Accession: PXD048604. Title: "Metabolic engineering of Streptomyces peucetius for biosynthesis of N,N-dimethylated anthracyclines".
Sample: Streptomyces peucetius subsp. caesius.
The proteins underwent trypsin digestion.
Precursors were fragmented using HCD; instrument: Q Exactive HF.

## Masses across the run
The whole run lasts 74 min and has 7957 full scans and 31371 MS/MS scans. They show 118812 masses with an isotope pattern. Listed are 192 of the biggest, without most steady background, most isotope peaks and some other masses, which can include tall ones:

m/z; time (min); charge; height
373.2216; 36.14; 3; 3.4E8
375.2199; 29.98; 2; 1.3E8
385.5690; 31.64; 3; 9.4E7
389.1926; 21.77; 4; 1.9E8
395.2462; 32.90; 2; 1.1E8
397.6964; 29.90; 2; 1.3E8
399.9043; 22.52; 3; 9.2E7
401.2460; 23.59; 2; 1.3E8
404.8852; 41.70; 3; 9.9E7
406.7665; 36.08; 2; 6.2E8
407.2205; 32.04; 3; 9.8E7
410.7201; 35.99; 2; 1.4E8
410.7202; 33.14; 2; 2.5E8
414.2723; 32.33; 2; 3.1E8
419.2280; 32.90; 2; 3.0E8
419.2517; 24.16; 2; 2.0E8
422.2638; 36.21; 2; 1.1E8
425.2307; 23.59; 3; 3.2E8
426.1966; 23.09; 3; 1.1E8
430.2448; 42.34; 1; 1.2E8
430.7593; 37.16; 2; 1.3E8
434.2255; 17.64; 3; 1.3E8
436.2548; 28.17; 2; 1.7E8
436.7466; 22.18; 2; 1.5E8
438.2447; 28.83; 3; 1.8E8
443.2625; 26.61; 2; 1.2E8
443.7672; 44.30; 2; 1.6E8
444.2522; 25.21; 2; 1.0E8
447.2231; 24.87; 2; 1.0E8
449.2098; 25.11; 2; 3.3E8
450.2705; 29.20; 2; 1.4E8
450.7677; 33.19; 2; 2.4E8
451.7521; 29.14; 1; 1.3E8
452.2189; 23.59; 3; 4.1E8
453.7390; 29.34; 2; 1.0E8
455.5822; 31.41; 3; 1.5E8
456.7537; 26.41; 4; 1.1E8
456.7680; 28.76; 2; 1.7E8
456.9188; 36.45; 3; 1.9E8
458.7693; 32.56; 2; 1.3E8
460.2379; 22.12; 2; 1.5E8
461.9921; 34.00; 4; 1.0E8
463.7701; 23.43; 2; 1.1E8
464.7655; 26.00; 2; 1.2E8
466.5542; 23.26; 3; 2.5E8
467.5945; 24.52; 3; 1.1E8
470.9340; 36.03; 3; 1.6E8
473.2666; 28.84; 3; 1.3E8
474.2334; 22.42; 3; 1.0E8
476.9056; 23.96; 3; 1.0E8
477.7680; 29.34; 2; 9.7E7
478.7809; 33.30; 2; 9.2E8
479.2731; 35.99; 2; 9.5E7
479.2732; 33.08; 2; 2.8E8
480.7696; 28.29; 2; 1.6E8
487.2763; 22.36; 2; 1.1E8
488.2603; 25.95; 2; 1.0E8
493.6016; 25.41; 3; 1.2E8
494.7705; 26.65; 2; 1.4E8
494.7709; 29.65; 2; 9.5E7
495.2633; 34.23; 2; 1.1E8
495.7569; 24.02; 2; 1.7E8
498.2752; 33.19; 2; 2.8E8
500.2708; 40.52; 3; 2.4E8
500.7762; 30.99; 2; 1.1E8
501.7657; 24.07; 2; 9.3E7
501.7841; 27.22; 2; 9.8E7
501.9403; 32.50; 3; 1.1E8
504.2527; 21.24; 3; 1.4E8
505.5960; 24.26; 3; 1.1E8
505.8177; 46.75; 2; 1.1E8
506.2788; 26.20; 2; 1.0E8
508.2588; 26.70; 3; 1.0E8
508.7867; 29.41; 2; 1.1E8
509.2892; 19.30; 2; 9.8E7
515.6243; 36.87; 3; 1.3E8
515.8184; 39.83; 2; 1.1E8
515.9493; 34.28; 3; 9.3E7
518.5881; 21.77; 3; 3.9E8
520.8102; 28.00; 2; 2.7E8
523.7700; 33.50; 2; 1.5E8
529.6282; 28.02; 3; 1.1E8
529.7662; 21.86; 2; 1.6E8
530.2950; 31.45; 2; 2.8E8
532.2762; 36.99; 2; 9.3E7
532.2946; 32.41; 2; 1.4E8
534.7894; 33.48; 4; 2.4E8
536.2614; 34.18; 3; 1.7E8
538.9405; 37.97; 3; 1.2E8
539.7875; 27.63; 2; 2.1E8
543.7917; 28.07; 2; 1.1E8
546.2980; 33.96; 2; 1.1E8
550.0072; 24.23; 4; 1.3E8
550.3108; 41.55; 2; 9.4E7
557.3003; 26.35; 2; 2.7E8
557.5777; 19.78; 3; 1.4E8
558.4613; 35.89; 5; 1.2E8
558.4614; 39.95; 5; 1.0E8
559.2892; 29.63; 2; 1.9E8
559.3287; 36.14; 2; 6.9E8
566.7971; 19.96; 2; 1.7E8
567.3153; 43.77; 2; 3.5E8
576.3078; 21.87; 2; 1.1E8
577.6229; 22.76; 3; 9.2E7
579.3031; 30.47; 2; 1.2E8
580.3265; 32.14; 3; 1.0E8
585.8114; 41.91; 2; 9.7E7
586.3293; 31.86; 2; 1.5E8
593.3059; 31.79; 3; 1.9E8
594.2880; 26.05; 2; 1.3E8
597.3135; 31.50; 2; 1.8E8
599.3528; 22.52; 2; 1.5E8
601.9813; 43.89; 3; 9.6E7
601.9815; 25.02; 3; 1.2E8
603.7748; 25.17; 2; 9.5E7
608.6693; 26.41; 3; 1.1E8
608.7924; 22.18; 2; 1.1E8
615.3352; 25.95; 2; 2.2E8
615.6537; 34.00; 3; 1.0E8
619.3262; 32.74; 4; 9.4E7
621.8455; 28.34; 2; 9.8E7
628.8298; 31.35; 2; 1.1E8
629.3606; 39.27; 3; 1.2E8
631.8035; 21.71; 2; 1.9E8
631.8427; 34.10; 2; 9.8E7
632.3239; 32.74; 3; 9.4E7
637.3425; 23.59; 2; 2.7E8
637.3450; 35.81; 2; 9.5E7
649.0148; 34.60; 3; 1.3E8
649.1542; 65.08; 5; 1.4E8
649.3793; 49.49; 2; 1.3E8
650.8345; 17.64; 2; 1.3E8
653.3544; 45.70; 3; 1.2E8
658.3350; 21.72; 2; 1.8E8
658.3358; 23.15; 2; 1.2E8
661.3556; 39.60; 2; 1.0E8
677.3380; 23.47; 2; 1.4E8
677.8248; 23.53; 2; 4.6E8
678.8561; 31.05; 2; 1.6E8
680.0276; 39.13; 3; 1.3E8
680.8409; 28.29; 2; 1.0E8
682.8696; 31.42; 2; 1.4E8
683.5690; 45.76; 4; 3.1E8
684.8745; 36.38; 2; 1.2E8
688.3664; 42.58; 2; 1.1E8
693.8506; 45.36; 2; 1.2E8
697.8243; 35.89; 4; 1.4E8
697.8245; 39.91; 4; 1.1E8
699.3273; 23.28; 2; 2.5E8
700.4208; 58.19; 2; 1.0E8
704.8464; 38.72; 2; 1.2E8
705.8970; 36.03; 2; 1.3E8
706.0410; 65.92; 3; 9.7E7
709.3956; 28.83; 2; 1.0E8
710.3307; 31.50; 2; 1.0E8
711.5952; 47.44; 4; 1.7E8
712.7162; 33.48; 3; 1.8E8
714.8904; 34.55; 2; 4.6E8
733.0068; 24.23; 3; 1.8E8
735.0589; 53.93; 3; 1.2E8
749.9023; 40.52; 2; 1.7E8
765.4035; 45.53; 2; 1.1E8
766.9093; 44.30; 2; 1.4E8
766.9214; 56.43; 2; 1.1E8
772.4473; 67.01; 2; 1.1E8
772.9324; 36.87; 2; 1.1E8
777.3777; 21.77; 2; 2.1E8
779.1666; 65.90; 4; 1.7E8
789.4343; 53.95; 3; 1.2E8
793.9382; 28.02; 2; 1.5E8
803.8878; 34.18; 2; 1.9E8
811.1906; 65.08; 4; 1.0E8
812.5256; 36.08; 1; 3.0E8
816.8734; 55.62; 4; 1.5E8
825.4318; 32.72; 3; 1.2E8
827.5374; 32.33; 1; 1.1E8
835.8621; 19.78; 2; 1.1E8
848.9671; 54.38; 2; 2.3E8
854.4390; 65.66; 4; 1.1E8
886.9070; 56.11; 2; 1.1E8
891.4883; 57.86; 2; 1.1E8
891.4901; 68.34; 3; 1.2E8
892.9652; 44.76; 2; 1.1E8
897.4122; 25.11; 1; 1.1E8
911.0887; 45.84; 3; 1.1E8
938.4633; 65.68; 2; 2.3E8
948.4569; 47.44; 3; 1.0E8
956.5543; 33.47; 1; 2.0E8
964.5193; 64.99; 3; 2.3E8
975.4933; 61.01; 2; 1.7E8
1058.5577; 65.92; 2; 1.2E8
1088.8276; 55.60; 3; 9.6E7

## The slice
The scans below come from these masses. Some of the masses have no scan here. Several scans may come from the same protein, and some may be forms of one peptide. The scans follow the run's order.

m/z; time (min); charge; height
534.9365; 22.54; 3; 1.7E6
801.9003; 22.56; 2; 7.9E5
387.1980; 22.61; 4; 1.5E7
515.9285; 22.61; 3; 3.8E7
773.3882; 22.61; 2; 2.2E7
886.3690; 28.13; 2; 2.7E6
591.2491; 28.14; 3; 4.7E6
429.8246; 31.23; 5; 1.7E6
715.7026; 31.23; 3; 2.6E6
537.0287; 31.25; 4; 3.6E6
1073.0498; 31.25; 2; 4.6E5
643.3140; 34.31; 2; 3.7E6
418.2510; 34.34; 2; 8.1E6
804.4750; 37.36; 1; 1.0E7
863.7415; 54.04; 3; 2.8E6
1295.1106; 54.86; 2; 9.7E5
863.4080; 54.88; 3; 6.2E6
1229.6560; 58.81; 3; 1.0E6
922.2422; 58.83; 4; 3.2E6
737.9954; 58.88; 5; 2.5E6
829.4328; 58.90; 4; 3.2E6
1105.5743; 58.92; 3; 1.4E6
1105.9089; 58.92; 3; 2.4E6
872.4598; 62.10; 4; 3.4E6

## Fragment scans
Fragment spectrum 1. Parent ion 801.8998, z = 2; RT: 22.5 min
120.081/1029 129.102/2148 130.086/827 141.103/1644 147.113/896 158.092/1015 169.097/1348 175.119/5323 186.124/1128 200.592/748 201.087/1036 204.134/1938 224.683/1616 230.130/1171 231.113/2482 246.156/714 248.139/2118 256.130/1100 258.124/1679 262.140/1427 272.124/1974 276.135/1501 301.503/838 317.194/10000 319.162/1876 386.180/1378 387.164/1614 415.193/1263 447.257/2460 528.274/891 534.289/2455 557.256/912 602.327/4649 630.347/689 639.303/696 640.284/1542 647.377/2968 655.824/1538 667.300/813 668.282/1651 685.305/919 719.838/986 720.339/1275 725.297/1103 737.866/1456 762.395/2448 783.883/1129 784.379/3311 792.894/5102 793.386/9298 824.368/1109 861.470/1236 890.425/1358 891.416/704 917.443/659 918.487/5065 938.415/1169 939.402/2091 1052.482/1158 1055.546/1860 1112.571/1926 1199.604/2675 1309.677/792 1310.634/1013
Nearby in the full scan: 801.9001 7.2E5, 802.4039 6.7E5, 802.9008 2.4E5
Best hit: QFQSGHGVDLSK[+57.0215]DK
Match confidence: about even, 60%
Runners-up: QFQSGHGVDLSKD[+57.0215]K - less likely, 10%
Identified fragments (best match): 120.08 imm F, 129.10 y1-H2O, 130.09 y1-NH3, 147.11 y1, 248.14 a2, 258.12 b2-H2O, 262.14 y2, 272.12 internal GVD, 276.14 b2, 386.18 b3-H2O, 387.16 b3-NH3, 447.26 y3, 528.27 y9^2, 534.29 y4, 630.35 y5-NH3, 647.38 y5, 655.82 y12-NH3^2, 667.30 b6-H2O, 668.28 b6-NH3, 685.31 b6, 719.84 b13-H2O^2, 720.34 b13-NH3^2, 725.30 b7-NH3, 737.87 y13^2, 762.40 y6, 792.89 p-H2O^2, 793.39 p-NH3^2, 824.37 b8-NH3, 861.47 y7, 918.49 y8, 938.42 b9-H2O, 939.40 b9-NH3, 1052.48 b10-NH3, 1055.55 y9, 1112.57 y10, 1199.60 y11, 1310.63 y12-NH3

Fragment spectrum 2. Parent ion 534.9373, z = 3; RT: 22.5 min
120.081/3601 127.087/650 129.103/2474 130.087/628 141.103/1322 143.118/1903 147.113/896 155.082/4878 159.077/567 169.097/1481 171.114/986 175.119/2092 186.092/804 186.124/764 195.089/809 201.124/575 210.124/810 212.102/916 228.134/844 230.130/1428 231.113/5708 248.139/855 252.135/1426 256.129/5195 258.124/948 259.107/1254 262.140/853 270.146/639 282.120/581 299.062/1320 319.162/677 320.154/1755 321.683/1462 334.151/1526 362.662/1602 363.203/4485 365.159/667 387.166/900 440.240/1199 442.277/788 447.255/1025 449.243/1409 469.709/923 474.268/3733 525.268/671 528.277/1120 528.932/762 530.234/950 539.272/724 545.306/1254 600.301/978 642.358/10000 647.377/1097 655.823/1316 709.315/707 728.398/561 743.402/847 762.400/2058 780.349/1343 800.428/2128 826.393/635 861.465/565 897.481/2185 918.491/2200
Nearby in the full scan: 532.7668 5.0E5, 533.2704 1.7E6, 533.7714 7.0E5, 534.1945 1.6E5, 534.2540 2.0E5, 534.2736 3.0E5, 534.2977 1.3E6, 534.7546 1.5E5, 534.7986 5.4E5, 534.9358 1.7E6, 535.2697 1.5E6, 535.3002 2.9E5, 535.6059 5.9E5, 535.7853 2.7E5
Best hit: QFQSGHGVDLSK[+57.0215]DK
Match confidence: more likely than not, 65%
Runners-up: QFQSGHGVDLSKD[+57.0215]K - less likely, 10%
Identified fragments (best match): 120.08 imm F, 129.10 y1-H2O, 130.09 y1-NH3, 147.11 y1, 248.14 a2, 258.12 b2-H2O, 259.11 b2-NH3, 262.14 y2, 282.12 internal SGH, 334.15 b6-H2O^2, 362.66 b7-H2O^2, 387.17 b3-NH3, 447.26 y3, 469.71 b9-H2O^2, 528.28 y9^2, 528.93 p-H2O^3, 530.23 b5-H2O, 600.30 y11^2, 647.38 y5, 655.82 y12-NH3^2, 762.40 y6, 861.47 y7, 918.49 y8

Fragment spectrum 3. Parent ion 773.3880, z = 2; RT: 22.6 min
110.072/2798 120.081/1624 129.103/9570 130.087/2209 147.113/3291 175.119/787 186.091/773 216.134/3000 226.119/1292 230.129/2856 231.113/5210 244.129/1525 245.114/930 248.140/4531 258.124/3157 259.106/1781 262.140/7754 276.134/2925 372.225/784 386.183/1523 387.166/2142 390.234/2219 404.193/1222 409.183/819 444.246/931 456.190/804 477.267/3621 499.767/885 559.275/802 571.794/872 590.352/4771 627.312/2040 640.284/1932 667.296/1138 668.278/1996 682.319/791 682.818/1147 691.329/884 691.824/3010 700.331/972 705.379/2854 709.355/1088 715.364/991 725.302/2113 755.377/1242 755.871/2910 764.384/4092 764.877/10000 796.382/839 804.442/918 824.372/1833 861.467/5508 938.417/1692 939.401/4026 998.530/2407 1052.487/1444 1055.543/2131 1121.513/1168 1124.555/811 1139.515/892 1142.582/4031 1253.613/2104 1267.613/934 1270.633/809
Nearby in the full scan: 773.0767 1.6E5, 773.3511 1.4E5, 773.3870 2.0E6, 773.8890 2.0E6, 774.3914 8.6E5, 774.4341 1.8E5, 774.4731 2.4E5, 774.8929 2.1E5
Best hit: QFQSGHGVDLSKDK
Match confidence: almost certain, 99%
Runners-up: none close
Identified fragments: 110.07 imm H, 120.08 imm F, 129.10 y1-H2O, 130.09 y1-NH3, 147.11 y1, 216.13 internal SK, 244.13 y2-H2O, 245.11 y2-NH3, 248.14 a2, 258.12 b2-H2O, 259.11 b2-NH3, 262.14 y2, 276.13 b2, 372.23 y3-H2O, 386.18 b3-H2O, 387.17 b3-NH3, 390.23 y3, 404.19 b3, 409.18 internal HGVD, 444.25 internal DLSK, 477.27 y4, 499.77 y9^2, 571.79 y11^2, 590.35 y5, 627.31 y12-NH3^2, 667.30 b6-H2O, 668.28 b6-NH3, 691.33 b13-H2O^2, 691.82 b13-NH3^2, 700.33 b13^2, 705.38 y6, 709.36 y13^2, 725.30 b7-NH3, 764.38 p-H2O^2, 764.88 p-NH3^2, 804.44 y7, 824.37 b8-NH3, 861.47 y8, 938.42 b9-H2O, 939.40 b9-NH3, 998.53 y9, 1052.49 b10-NH3, 1055.54 y10, 1139.52 b11-NH3, 1142.58 y11, 1253.61 y12-NH3, 1267.61 b12-NH3, 1270.63 y12

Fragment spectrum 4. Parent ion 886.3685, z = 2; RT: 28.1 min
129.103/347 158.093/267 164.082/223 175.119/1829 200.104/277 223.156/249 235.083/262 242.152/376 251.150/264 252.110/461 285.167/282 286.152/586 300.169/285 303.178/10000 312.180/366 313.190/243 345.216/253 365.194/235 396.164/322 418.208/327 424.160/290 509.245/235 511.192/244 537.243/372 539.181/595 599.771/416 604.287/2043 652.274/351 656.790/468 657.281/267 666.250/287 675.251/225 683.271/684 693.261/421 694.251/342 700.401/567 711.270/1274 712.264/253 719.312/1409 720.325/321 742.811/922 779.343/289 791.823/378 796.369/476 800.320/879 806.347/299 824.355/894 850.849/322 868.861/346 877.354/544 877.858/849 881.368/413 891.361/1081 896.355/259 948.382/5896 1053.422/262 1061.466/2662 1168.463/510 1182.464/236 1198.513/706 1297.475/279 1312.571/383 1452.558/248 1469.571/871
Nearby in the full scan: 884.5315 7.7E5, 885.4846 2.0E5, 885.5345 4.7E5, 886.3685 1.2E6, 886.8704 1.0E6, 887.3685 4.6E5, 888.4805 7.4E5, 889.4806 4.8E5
Best hit: ATN[+0.9840]GDNHLGGDDWDQR
Match confidence: almost certain, 99%
Runners-up: none close
Identified fragments: 158.09 y1-NH3, 175.12 y1, 223.16 internal HL-CO, 251.15 internal HL, 252.11 internal NH, 285.17 y2-H2O, 286.15 y2-NH3, 303.18 y2, 365.19 internal NHL, 418.21 y3, 424.16 internal GDNH, 599.77 y10^2, 604.29 y4, 656.79 y11^2, 683.27 a7, 693.26 b7-H2O, 694.25 b7-NH3, 711.27 b7, 719.31 y5, 742.81 y13^2, 791.82 y14-NH3^2, 800.32 y14^2, 806.35 b8-H2O, 824.36 b8, 850.85 y15^2, 877.35 p-H2O^2, 877.86 p-NH3^2, 881.37 b9, 891.36 y7, 948.38 y8, 1053.42 b11, 1061.47 y9, 1168.46 b12, 1198.51 y10, 1312.57 y11, 1469.57 b14

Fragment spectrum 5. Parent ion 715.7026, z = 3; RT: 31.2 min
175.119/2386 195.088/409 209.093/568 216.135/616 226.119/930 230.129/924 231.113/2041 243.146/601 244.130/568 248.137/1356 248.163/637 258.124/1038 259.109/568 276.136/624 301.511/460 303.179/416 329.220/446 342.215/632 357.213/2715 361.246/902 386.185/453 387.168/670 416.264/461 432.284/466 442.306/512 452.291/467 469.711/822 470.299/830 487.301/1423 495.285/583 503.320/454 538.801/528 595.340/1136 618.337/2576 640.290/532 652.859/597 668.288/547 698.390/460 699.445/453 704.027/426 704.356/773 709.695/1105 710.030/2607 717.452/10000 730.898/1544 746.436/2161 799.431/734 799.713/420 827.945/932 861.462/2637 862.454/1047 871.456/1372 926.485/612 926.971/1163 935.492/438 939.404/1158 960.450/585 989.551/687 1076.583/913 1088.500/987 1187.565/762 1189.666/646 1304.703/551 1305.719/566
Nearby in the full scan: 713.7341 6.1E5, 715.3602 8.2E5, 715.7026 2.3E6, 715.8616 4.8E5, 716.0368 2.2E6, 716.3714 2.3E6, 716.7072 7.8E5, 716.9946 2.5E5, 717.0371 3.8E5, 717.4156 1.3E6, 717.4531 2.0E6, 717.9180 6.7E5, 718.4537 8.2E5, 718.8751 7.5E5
Relative to scan 3, this peptide measures about 599.32 Da heavier. The peaks in common include scan 3's b2. Shifted by that mass: that scan's y1 to 746.44 (y6 here), y2 to 861.46 (y7 here), y3 to 989.55 (y8 here), y4 to 1076.58 (y9 here), y5 to 1189.67 (y10 here).
Best hit: QFQSGHGVDLSKDKMALQR
Match confidence: almost certain, 99%
Runners-up: none close
Identified fragments: 175.12 y1, 195.09 internal GH, 216.14 internal SK, 244.13 internal KD, 248.14 a2, 258.12 b2-H2O, 259.11 b2-NH3, 276.14 b2, 303.18 y2, 329.22 internal LSK, 386.19 b3-H2O, 387.17 b3-NH3, 416.26 y3, 469.71 b9-H2O^2, 487.30 y4, 495.29 y8^2, 538.80 y9^2, 595.34 y10^2, 618.34 y5, 652.86 y11^2, 668.29 b6-NH3, 709.70 p-H2O^3, 710.03 p-NH3^3, 730.90 y13^2, 746.44 y6, 799.43 y14^2, 827.95 y15^2, 861.46 y7, 862.45 y16-H2O^2, 871.46 y16^2, 926.49 y17-H2O^2, 926.97 y17-NH3^2, 935.49 y17^2, 939.40 b9-NH3, 989.55 y8, 1076.58 y9, 1189.67 y10, 1304.70 y11

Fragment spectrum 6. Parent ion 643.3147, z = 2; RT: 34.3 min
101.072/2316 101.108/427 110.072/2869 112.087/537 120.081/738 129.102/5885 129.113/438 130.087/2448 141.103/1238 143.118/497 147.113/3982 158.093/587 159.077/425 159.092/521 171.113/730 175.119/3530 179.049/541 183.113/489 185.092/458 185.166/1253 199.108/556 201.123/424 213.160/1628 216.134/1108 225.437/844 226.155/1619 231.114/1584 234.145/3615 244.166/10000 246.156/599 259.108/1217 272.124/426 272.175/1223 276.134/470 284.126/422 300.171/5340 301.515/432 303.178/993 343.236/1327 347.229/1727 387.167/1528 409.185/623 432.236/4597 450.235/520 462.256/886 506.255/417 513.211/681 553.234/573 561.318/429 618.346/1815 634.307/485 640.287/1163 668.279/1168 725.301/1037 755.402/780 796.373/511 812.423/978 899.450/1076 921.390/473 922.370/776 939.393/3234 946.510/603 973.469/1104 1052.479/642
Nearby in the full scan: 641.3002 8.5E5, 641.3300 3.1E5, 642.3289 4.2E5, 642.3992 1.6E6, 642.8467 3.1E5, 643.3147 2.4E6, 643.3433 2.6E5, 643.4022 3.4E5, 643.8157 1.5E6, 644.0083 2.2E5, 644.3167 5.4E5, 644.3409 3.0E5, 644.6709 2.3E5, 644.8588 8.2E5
Best hit: [-17.0265]-QFQSGHGVDLSK
Match confidence: almost certain, 99%
Runners-up: none close
Identified fragments: 101.07 imm Q, 101.11 imm K, 110.07 imm H, 120.08 imm F, 129.10 y1-H2O, 130.09 y1-NH3, 147.11 y1, 216.13 y2-H2O, 231.11 a2, 234.15 y2, 259.11 b2, 272.12 internal GVD, 347.23 y3, 387.17 b3, 409.19 internal HGVD, 450.24 y9^2, 462.26 y4, 513.21 b5-H2O, 618.35 y6, 634.31 p-H2O^2, 640.29 a6, 668.28 b6, 725.30 b7, 755.40 y7, 812.42 y8, 899.45 y9, 921.39 b9-H2O, 922.37 b9-NH3, 939.39 b9, 1052.48 b10

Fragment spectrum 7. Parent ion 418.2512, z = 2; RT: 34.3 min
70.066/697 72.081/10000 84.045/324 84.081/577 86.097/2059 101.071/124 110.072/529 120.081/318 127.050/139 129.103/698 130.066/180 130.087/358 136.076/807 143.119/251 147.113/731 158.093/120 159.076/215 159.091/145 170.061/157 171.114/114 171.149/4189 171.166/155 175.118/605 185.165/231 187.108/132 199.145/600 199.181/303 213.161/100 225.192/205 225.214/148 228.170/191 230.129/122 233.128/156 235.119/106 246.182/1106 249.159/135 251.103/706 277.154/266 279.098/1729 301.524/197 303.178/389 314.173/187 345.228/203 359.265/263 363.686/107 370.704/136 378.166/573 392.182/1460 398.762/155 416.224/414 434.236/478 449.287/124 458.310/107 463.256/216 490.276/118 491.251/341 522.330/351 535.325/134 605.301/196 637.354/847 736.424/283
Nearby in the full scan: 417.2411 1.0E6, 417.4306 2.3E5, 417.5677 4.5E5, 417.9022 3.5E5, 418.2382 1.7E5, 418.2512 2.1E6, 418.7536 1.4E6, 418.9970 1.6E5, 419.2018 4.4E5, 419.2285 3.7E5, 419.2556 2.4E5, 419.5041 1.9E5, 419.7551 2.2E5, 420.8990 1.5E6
Best hit: VVDYLVK
Match confidence: almost certain, 99%
Runners-up: none close
Identified fragments: 72.08 imm V, 84.08 imm K-NH3, 86.10 imm L/I, 129.10 y1-H2O, 130.09 y1-NH3, 136.08 imm Y, 147.11 y1, 171.15 a2, 185.17 internal LV-CO, 199.15 b2, 213.16 internal LV, 228.17 y2-H2O, 246.18 y2, 249.16 internal YL-CO, 251.10 internal DY-CO, 277.15 internal YL, 279.10 internal DY, 314.17 b3, 359.27 y3, 378.17 internal VDY, 392.18 internal DYL, 491.25 internal VDYL, 522.33 y4, 637.35 y5, 736.42 y6

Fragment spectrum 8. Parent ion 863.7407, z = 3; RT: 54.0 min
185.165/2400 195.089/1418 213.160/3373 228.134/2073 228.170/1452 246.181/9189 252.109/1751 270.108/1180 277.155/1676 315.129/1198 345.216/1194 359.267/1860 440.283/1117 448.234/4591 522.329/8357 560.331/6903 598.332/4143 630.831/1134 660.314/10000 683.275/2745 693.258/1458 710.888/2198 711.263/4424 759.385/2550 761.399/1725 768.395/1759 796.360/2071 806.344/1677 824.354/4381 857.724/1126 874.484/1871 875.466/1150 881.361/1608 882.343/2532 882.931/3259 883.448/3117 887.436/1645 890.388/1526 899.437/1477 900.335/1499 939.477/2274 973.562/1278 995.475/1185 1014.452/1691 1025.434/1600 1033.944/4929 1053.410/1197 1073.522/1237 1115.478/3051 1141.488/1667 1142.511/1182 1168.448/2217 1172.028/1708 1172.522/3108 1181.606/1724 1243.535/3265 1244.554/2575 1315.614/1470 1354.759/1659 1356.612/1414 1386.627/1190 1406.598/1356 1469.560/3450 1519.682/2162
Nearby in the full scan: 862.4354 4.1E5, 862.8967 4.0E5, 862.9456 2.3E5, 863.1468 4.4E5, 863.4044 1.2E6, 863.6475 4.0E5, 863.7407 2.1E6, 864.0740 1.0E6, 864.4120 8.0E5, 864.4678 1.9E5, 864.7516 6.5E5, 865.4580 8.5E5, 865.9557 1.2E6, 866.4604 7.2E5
Best hit: ATN[+0.9840]GDNHLGGDDWDQRVVDYLVK picked at isotope +1
Match confidence: more likely than not, 80%
Runners-up: ATNGDN[+0.9840]HLGGDDWDQRVVDYLVK picked at isotope +1 - less likely, 10%
Identified fragments (best match): 185.17 internal LV-CO, 213.16 internal LV, 228.13 internal LGG, 228.17 y2-H2O, 246.18 y2, 252.11 internal NH, 270.11 b3-H2O, 277.16 internal YL, 359.27 y3, 522.33 y4, 560.33 y9^2, 683.28 a7, 693.26 b7-H2O, 710.89 y11^2, 711.26 b7, 759.39 y12-H2O^2, 768.40 y12^2, 796.36 a8, 806.34 b8-H2O, 824.35 b8, 857.72 p-NH3^3, 882.93 y15^2, 939.48 y16^2, 1025.43 b19-NH3^2, 1033.94 b19^2, 1053.41 b11, 1115.48 b20^2, 1168.45 b12, 1172.03 b21^2, 1172.52 b21^2 isotope, 1469.56 b14

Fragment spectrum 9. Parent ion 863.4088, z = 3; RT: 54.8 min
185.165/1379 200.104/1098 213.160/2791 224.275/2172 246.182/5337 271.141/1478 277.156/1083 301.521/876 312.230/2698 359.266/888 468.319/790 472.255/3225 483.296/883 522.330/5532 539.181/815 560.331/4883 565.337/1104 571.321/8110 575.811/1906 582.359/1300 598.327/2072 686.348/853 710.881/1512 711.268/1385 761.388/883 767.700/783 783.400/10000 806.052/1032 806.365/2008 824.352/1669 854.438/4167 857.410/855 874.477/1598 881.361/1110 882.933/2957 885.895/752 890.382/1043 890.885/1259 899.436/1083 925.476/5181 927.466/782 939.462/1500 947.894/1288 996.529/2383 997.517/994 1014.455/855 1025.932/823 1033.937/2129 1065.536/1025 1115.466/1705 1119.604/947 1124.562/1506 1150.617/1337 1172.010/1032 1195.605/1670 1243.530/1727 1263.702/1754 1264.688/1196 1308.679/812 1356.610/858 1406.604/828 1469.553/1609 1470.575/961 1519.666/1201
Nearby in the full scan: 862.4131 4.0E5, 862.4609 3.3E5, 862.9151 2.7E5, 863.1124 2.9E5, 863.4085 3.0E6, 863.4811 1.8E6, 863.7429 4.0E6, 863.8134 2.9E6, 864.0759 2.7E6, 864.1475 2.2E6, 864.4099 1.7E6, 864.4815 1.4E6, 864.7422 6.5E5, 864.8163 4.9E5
Relative to scan 4, the neutral mass is about 816.48 Da heavier. The peaks in common include scan 4's b7, b8, b9 and b14.
Best hit: ATN[+0.9840]GDNHLGGDDWDQRVVDYLVK
Match confidence: more likely than not, 75%
Runners-up: ATNGDN[+0.9840]HLGGDDWDQRVVDYLVK - less likely, 15%
Identified fragments (best match): 246.18 y2, 359.27 y3, 522.33 y4, 560.33 y9^2, 710.88 y11^2, 711.27 b7, 767.70 y20^3, 824.35 b8, 854.44 y14^2, 857.41 p-H2O^3, 881.36 b9, 882.93 y15^2, 939.46 y16^2, 1033.94 b19^2, 1115.47 b20^2, 1172.01 b21^2, 1469.55 b14

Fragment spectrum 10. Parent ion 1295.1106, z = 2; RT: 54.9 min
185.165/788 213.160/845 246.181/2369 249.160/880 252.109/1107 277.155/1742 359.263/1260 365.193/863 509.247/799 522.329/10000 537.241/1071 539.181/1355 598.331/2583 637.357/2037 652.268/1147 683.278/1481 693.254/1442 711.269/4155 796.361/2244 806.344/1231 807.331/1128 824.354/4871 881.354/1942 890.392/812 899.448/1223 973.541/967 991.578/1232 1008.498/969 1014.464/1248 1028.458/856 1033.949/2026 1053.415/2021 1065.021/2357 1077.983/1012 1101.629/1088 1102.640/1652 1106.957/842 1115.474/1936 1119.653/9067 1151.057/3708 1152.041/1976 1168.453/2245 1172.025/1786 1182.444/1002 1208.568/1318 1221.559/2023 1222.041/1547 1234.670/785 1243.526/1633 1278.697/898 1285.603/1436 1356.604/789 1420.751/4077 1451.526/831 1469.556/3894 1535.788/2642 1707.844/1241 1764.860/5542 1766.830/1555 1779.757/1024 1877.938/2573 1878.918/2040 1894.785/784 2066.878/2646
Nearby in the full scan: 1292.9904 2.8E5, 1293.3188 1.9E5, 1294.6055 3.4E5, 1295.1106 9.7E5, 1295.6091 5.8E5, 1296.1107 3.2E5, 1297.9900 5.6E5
Best hit: ATN[+0.9840]GDNHLGGDDWDQRVVDYLVK picked at isotope +1
Match confidence: highly likely, 90%
Runners-up: none close
Identified fragments: 185.17 internal LV-CO, 213.16 internal LV, 246.18 y2, 249.16 internal YL-CO, 252.11 internal NH, 277.16 internal YL, 359.26 y3, 365.19 internal NHL, 522.33 y4, 637.36 y5, 683.28 a7, 693.25 b7-H2O, 711.27 b7, 796.36 a8, 806.34 b8-H2O, 807.33 b8-NH3, 824.35 b8, 991.58 y8, 1033.95 b19^2, 1053.42 b11, 1065.02 y18^2, 1101.63 y9-H2O, 1102.64 y9-NH3, 1106.96 b20-NH3^2, 1115.47 b20^2, 1119.65 y9, 1151.06 y20^2, 1168.45 b12, 1172.03 b21^2, 1208.57 y21^2, 1221.56 b22^2, 1234.67 y10, 1285.60 p-H2O^2, 1420.75 y11, 1451.53 b14-H2O, 1469.56 b14, 1535.79 y12, 1707.84 y14, 1764.86 y15, 1877.94 y16, 2066.88 b19

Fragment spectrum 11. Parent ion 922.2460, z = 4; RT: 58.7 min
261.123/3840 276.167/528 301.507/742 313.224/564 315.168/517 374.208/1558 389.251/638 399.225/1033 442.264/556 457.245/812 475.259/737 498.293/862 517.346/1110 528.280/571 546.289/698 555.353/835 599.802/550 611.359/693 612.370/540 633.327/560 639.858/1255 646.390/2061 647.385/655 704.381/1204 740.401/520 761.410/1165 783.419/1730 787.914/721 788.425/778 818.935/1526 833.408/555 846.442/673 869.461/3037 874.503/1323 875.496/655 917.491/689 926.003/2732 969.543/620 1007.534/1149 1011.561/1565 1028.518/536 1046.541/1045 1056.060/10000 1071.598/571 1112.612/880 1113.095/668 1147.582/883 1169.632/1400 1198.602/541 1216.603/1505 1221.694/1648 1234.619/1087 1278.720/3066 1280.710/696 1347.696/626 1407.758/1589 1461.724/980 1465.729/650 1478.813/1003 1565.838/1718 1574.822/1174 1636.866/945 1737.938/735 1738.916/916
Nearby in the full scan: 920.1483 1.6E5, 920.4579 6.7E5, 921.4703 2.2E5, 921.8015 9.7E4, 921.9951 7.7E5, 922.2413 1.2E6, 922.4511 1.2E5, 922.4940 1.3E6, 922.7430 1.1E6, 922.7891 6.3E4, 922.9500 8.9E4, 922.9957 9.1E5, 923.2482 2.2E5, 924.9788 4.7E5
Best hit: AKIELSSSTETSINLPYITASAEGPLHLDEKLTR picked at isotope +1
Match confidence: almost certain, 99%
Runners-up: none close
Identified fragments: 261.12 internal PY, 276.17 y2, 313.22 b3, 315.17 internal SIN, 374.21 internal LPY, 389.25 y3, 442.26 b4, 475.26 internal PYIT, 517.35 y4, 546.29 y15^3, 555.35 b5, 611.36 y10^2, 633.33 internal PYITAS, 639.86 y11^2, 646.39 y5, 704.38 y12^2, 761.41 y6, 783.42 y14^2, 787.91 b15^2, 818.94 y15^2, 869.46 y16^2, 874.50 y7, 917.49 b9, 926.00 y17^2, 1007.53 y18^2, 1011.56 y8, 1028.52 b10-H2O, 1046.54 b10, 1056.06 y19^2, 1112.61 y20^2, 1147.58 b11, 1169.63 y21^2, 1216.60 b12-H2O, 1221.69 y10, 1234.62 b12, 1278.72 y11, 1347.70 b13, 1407.76 y12, 1461.72 b14, 1478.81 y13, 1565.84 y14, 1574.82 b15, 1636.87 y15, 1737.94 y16

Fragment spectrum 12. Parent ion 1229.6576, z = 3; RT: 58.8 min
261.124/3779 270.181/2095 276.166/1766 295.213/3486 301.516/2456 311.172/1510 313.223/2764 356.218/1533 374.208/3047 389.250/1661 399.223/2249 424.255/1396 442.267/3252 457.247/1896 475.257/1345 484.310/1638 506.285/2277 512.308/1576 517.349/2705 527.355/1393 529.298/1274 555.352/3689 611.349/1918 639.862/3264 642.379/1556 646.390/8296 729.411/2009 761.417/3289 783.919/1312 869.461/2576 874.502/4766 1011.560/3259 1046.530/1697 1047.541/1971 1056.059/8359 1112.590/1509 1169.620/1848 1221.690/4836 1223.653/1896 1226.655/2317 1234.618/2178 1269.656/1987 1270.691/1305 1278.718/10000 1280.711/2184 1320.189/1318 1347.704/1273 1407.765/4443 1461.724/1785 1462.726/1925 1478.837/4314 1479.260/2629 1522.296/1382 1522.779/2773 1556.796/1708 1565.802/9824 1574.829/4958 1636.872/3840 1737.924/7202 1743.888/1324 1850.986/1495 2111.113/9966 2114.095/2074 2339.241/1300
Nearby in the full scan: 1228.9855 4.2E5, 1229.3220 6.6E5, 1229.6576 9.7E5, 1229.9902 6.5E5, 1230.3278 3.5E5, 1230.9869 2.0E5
Best hit: AKIELSSSTETSINLPYITASAEGPLHLDEKLTR picked at isotope +2
Match confidence: almost certain, 99%
Runners-up: none close
Identified fragments: 261.12 internal PY, 276.17 y2, 295.21 b3-H2O, 313.22 b3, 356.22 internal IEL, 374.21 internal LPY, 389.25 y3, 424.26 b4-H2O, 442.27 b4, 475.26 internal PYIT, 484.31 internal KIEL, 506.29 y8^2, 517.35 y4, 527.36 a5, 555.35 b5, 611.35 y10^2, 639.86 y11^2, 642.38 b6, 646.39 y5, 729.41 b7, 761.42 y6, 869.46 y16^2, 874.50 y7, 1011.56 y8, 1046.53 b10, 1047.54 y19-NH3^2, 1056.06 y19^2, 1112.59 y20^2, 1169.62 y21^2, 1221.69 y10, 1234.62 b12, 1278.72 y11, 1320.19 y24^2, 1347.70 b13, 1407.77 y12, 1461.72 b14, 1462.73 b14 isotope, 1522.30 y28^2, 1556.80 b15-H2O, 1565.80 y14, 1574.83 b15, 1636.87 y15, 1737.92 y16, 1850.99 y17, 2111.11 y19

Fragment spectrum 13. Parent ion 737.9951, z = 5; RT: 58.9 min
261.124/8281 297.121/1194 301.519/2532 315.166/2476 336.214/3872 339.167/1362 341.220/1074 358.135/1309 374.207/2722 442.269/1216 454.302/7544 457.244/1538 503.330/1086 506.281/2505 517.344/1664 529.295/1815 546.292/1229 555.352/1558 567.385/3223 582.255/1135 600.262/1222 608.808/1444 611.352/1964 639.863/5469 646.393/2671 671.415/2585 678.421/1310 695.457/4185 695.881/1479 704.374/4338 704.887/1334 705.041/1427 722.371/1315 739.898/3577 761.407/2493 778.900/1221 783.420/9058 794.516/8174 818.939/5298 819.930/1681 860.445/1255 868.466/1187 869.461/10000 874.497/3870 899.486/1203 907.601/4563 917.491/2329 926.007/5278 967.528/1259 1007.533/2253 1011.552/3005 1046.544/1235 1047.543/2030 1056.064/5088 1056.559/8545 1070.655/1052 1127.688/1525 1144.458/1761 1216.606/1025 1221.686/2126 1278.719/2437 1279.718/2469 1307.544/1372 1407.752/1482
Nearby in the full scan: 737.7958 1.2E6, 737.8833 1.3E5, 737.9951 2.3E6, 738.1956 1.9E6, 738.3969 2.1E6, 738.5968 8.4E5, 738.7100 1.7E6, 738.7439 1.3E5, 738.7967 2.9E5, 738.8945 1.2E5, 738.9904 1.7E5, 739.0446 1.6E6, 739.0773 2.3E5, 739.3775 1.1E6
Best hit: AKIELSSSTETSINLPYITASAEGPLHLDEKLTR picked at isotope +1
Match confidence: highly likely, 95%
Runners-up: none close
Identified fragments: 261.12 internal PY, 315.17 internal SIN, 341.22 internal INL, 374.21 internal LPY, 442.27 b4, 506.28 y8^2, 517.34 y4, 546.29 y15^3, 555.35 b5, 608.81 b12-H2O^2, 611.35 y10^2, 639.86 y11^2, 646.39 y5, 695.88 y12-NH3^2, 704.37 y12^2, 722.37 b14-H2O^2, 739.90 y13^2, 761.41 y6, 778.90 b15-H2O^2, 783.42 y14^2, 818.94 y15^2, 860.45 y16-H2O^2, 869.46 y16^2, 874.50 y7, 899.49 b9-H2O, 917.49 b9, 926.01 y17^2, 1007.53 y18^2, 1011.55 y8, 1046.54 b10, 1047.54 y19-NH3^2, 1056.06 y19^2, 1056.56 y19^2 isotope, 1216.61 b12-H2O, 1221.69 y10, 1278.72 y11, 1279.72 y11 isotope, 1407.75 y12

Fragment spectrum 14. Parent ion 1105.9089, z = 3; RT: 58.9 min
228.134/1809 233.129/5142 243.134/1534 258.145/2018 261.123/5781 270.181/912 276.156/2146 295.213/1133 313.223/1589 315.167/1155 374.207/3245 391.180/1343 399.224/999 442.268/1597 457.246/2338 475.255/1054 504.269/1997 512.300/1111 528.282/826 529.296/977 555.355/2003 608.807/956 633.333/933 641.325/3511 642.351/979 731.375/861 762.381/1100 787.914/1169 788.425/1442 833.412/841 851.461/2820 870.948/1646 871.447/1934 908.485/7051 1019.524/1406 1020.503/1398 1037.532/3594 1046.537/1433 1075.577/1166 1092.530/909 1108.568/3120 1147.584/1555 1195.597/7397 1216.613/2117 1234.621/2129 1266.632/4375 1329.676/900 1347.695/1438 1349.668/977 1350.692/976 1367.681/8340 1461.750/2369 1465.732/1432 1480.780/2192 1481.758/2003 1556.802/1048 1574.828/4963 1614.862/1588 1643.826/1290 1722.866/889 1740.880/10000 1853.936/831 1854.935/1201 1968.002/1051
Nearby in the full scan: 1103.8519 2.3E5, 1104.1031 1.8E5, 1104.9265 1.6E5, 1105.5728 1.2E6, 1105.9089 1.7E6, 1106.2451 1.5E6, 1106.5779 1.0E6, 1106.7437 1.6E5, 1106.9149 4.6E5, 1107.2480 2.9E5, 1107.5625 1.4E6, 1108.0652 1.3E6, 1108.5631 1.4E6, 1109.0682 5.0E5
Best hit: AKIELSSSTETSINLPYITASAEGPLHLDEK picked at isotope +1
Match confidence: almost certain, 99%
Runners-up: none close
Identified fragments: 228.13 internal IN, 233.13 internal PY-CO, 243.13 internal IE, 258.15 y2-H2O, 261.12 internal PY, 276.16 y2, 295.21 b3-H2O, 313.22 b3, 315.17 internal SIN, 374.21 internal LPY, 391.18 y3, 442.27 b4, 475.26 internal PYIT, 504.27 y4, 555.36 b5, 608.81 b12-H2O^2, 641.33 y5, 731.38 b14^2, 787.91 b15^2, 851.46 y7, 870.95 y16^2, 871.45 y16^2 isotope, 908.49 y8, 1019.52 y9-H2O, 1020.50 y9-NH3, 1037.53 y9, 1046.54 b10, 1075.58 y20-H2O^2, 1108.57 y10, 1147.58 b11, 1195.60 y11, 1216.61 b12-H2O, 1234.62 b12, 1266.63 y12, 1329.68 b13-H2O, 1347.70 b13, 1349.67 y13-H2O, 1367.68 y13, 1461.75 b14, 1480.78 y14, 1556.80 b15-H2O, 1574.83 b15, 1643.83 y15, 1722.87 y16-H2O, 1740.88 y16, 1853.94 y17, 1854.94 y17 isotope, 1968.00 y18

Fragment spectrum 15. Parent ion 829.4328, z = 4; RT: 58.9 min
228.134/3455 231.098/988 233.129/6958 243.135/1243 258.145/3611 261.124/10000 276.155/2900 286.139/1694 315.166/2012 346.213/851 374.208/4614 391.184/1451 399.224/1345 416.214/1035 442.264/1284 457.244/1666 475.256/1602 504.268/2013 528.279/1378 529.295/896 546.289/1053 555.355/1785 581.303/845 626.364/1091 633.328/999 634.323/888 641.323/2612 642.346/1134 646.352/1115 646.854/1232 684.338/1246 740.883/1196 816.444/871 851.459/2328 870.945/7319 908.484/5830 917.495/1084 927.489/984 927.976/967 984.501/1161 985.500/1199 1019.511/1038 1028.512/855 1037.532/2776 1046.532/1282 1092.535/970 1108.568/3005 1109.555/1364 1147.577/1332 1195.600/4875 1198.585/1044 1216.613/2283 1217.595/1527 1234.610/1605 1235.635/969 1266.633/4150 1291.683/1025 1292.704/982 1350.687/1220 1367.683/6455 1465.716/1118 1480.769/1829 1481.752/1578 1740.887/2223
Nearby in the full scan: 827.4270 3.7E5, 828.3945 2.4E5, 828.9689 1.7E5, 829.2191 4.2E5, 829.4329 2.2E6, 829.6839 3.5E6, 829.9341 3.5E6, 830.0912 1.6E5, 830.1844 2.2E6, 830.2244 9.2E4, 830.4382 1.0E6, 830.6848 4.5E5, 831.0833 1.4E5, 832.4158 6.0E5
Best hit: AKIELSSSTETSINLPYITASAEGPLHLDEK
Match confidence: almost certain, 99%
Runners-up: none close
Identified fragments: 228.13 internal IN, 231.10 internal TE, 233.13 internal PY-CO, 243.14 internal IE, 258.15 y2-H2O, 261.12 internal PY, 276.16 y2, 315.17 internal SIN, 374.21 internal LPY, 391.18 y3, 416.21 internal TSIN, 442.26 b4, 475.26 internal PYIT, 504.27 y4, 546.29 internal PYITA, 555.36 b5, 633.33 internal PYITAS, 641.32 y5, 684.34 y13^2, 740.88 y14^2, 816.44 b8, 851.46 y7, 870.95 y16^2, 908.48 y8, 917.50 b9, 927.49 y17^2, 984.50 y18^2, 1019.51 y9-H2O, 1028.51 b10-H2O, 1037.53 y9, 1046.53 b10, 1108.57 y10, 1147.58 b11, 1195.60 y11, 1216.61 b12-H2O, 1217.60 b12-NH3, 1234.61 b12, 1266.63 y12, 1367.68 y13, 1480.77 y14, 1740.89 y16

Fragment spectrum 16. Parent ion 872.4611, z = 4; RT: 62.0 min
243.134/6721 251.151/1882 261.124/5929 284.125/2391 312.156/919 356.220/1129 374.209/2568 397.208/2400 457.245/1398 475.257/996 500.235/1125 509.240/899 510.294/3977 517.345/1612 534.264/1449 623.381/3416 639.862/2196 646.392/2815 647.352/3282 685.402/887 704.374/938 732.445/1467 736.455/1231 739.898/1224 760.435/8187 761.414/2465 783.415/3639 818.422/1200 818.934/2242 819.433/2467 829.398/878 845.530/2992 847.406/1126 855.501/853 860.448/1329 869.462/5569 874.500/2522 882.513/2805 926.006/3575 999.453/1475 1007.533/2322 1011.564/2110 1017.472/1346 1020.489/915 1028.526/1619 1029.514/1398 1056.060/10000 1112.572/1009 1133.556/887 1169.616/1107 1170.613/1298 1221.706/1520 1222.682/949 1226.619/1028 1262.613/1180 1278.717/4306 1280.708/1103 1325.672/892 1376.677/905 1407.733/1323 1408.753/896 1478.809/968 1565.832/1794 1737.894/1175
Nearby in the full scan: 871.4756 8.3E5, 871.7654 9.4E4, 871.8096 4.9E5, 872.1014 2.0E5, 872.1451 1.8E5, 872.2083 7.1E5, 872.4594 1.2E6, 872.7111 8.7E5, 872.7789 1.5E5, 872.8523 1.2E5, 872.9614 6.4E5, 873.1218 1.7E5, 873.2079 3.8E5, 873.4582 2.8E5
Best hit: IELSSSTETSINLPYITASAEGPLHLDEKLTR picked at isotope +1
Match confidence: almost certain, 99%
Runners-up: none close
Identified fragments: 243.13 b2, 251.15 internal LH, 261.12 internal PY, 284.13 internal EGP, 356.22 b3, 374.21 internal LPY, 397.21 internal EGPL, 475.26 internal PYIT, 517.35 y4, 639.86 y11^2, 646.39 y5, 704.37 y12^2, 739.90 y13^2, 761.41 y6, 783.42 y14^2, 818.93 y15^2, 819.43 y15^2 isotope, 829.40 b8-H2O, 847.41 b8, 860.45 y16-H2O^2, 869.46 y16^2, 874.50 y7, 926.01 y17^2, 1007.53 y18^2, 1011.56 y8, 1017.47 b10-H2O, 1056.06 y19^2, 1169.62 y21^2, 1221.71 y10, 1262.61 b12, 1278.72 y11, 1478.81 y13, 1565.83 y14, 1737.89 y16

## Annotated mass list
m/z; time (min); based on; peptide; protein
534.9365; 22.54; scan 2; QFQSGHGVDLSK[+57.0215]DK (uncertain); dnaK, if the peptide is right
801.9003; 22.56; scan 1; QFQSGHGVDLSK[+57.0215]DK (uncertain); dnaK, if the peptide is right
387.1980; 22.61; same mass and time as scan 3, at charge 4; QFQSGHGVDLSKDK; dnaK
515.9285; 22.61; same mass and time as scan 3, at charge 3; QFQSGHGVDLSKDK; dnaK
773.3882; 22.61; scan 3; QFQSGHGVDLSKDK; dnaK
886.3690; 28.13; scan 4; ATN[+0.9840]GDNHLGGDDWDQR; dnaK
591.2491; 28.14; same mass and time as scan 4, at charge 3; ATN[+0.9840]GDNHLGGDDWDQR; dnaK
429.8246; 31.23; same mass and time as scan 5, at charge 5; QFQSGHGVDLSKDKMALQR; dnaK
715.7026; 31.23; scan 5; QFQSGHGVDLSKDKMALQR; dnaK
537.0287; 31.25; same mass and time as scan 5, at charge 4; QFQSGHGVDLSKDKMALQR; dnaK
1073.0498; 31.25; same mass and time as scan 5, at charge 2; QFQSGHGVDLSKDKMALQR; dnaK
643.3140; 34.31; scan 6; [-17.0265]-QFQSGHGVDLSK; dnaK
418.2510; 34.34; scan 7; VVDYLVK; dnaK
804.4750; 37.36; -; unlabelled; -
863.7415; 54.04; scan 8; ATN[+0.9840]GDNHLGGDDWDQRVVDYLVK picked at isotope +1 (uncertain); dnaK
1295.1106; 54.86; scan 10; ATN[+0.9840]GDNHLGGDDWDQRVVDYLVK picked at isotope +1; dnaK
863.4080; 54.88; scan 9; ATN[+0.9840]GDNHLGGDDWDQRVVDYLVK (site uncertain); dnaK
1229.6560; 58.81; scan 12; AKIELSSSTETSINLPYITASAEGPLHLDEKLTR picked at isotope +2; dnaK
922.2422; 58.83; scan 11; AKIELSSSTETSINLPYITASAEGPLHLDEKLTR picked at isotope +1; dnaK
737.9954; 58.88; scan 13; AKIELSSSTETSINLPYITASAEGPLHLDEKLTR picked at isotope +1; dnaK
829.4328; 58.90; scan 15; AKIELSSSTETSINLPYITASAEGPLHLDEK; dnaK
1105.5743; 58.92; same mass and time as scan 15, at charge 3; AKIELSSSTETSINLPYITASAEGPLHLDEK; dnaK
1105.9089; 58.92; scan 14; AKIELSSSTETSINLPYITASAEGPLHLDEK picked at isotope +1; dnaK
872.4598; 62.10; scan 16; IELSSSTETSINLPYITASAEGPLHLDEKLTR picked at isotope +1; dnaK

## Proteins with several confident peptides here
- Scans 3, 4, 5, 6, 7, 8, 9, 10, 11, 12, 13, 14, 15 and 16: 9 peptides of Chaperone protein DnaK (dnaK, A0ABY6IB50). These scans cover residues 190-231 and 239-272 of its 613 residues. Scans 1 and 2 may belong here too.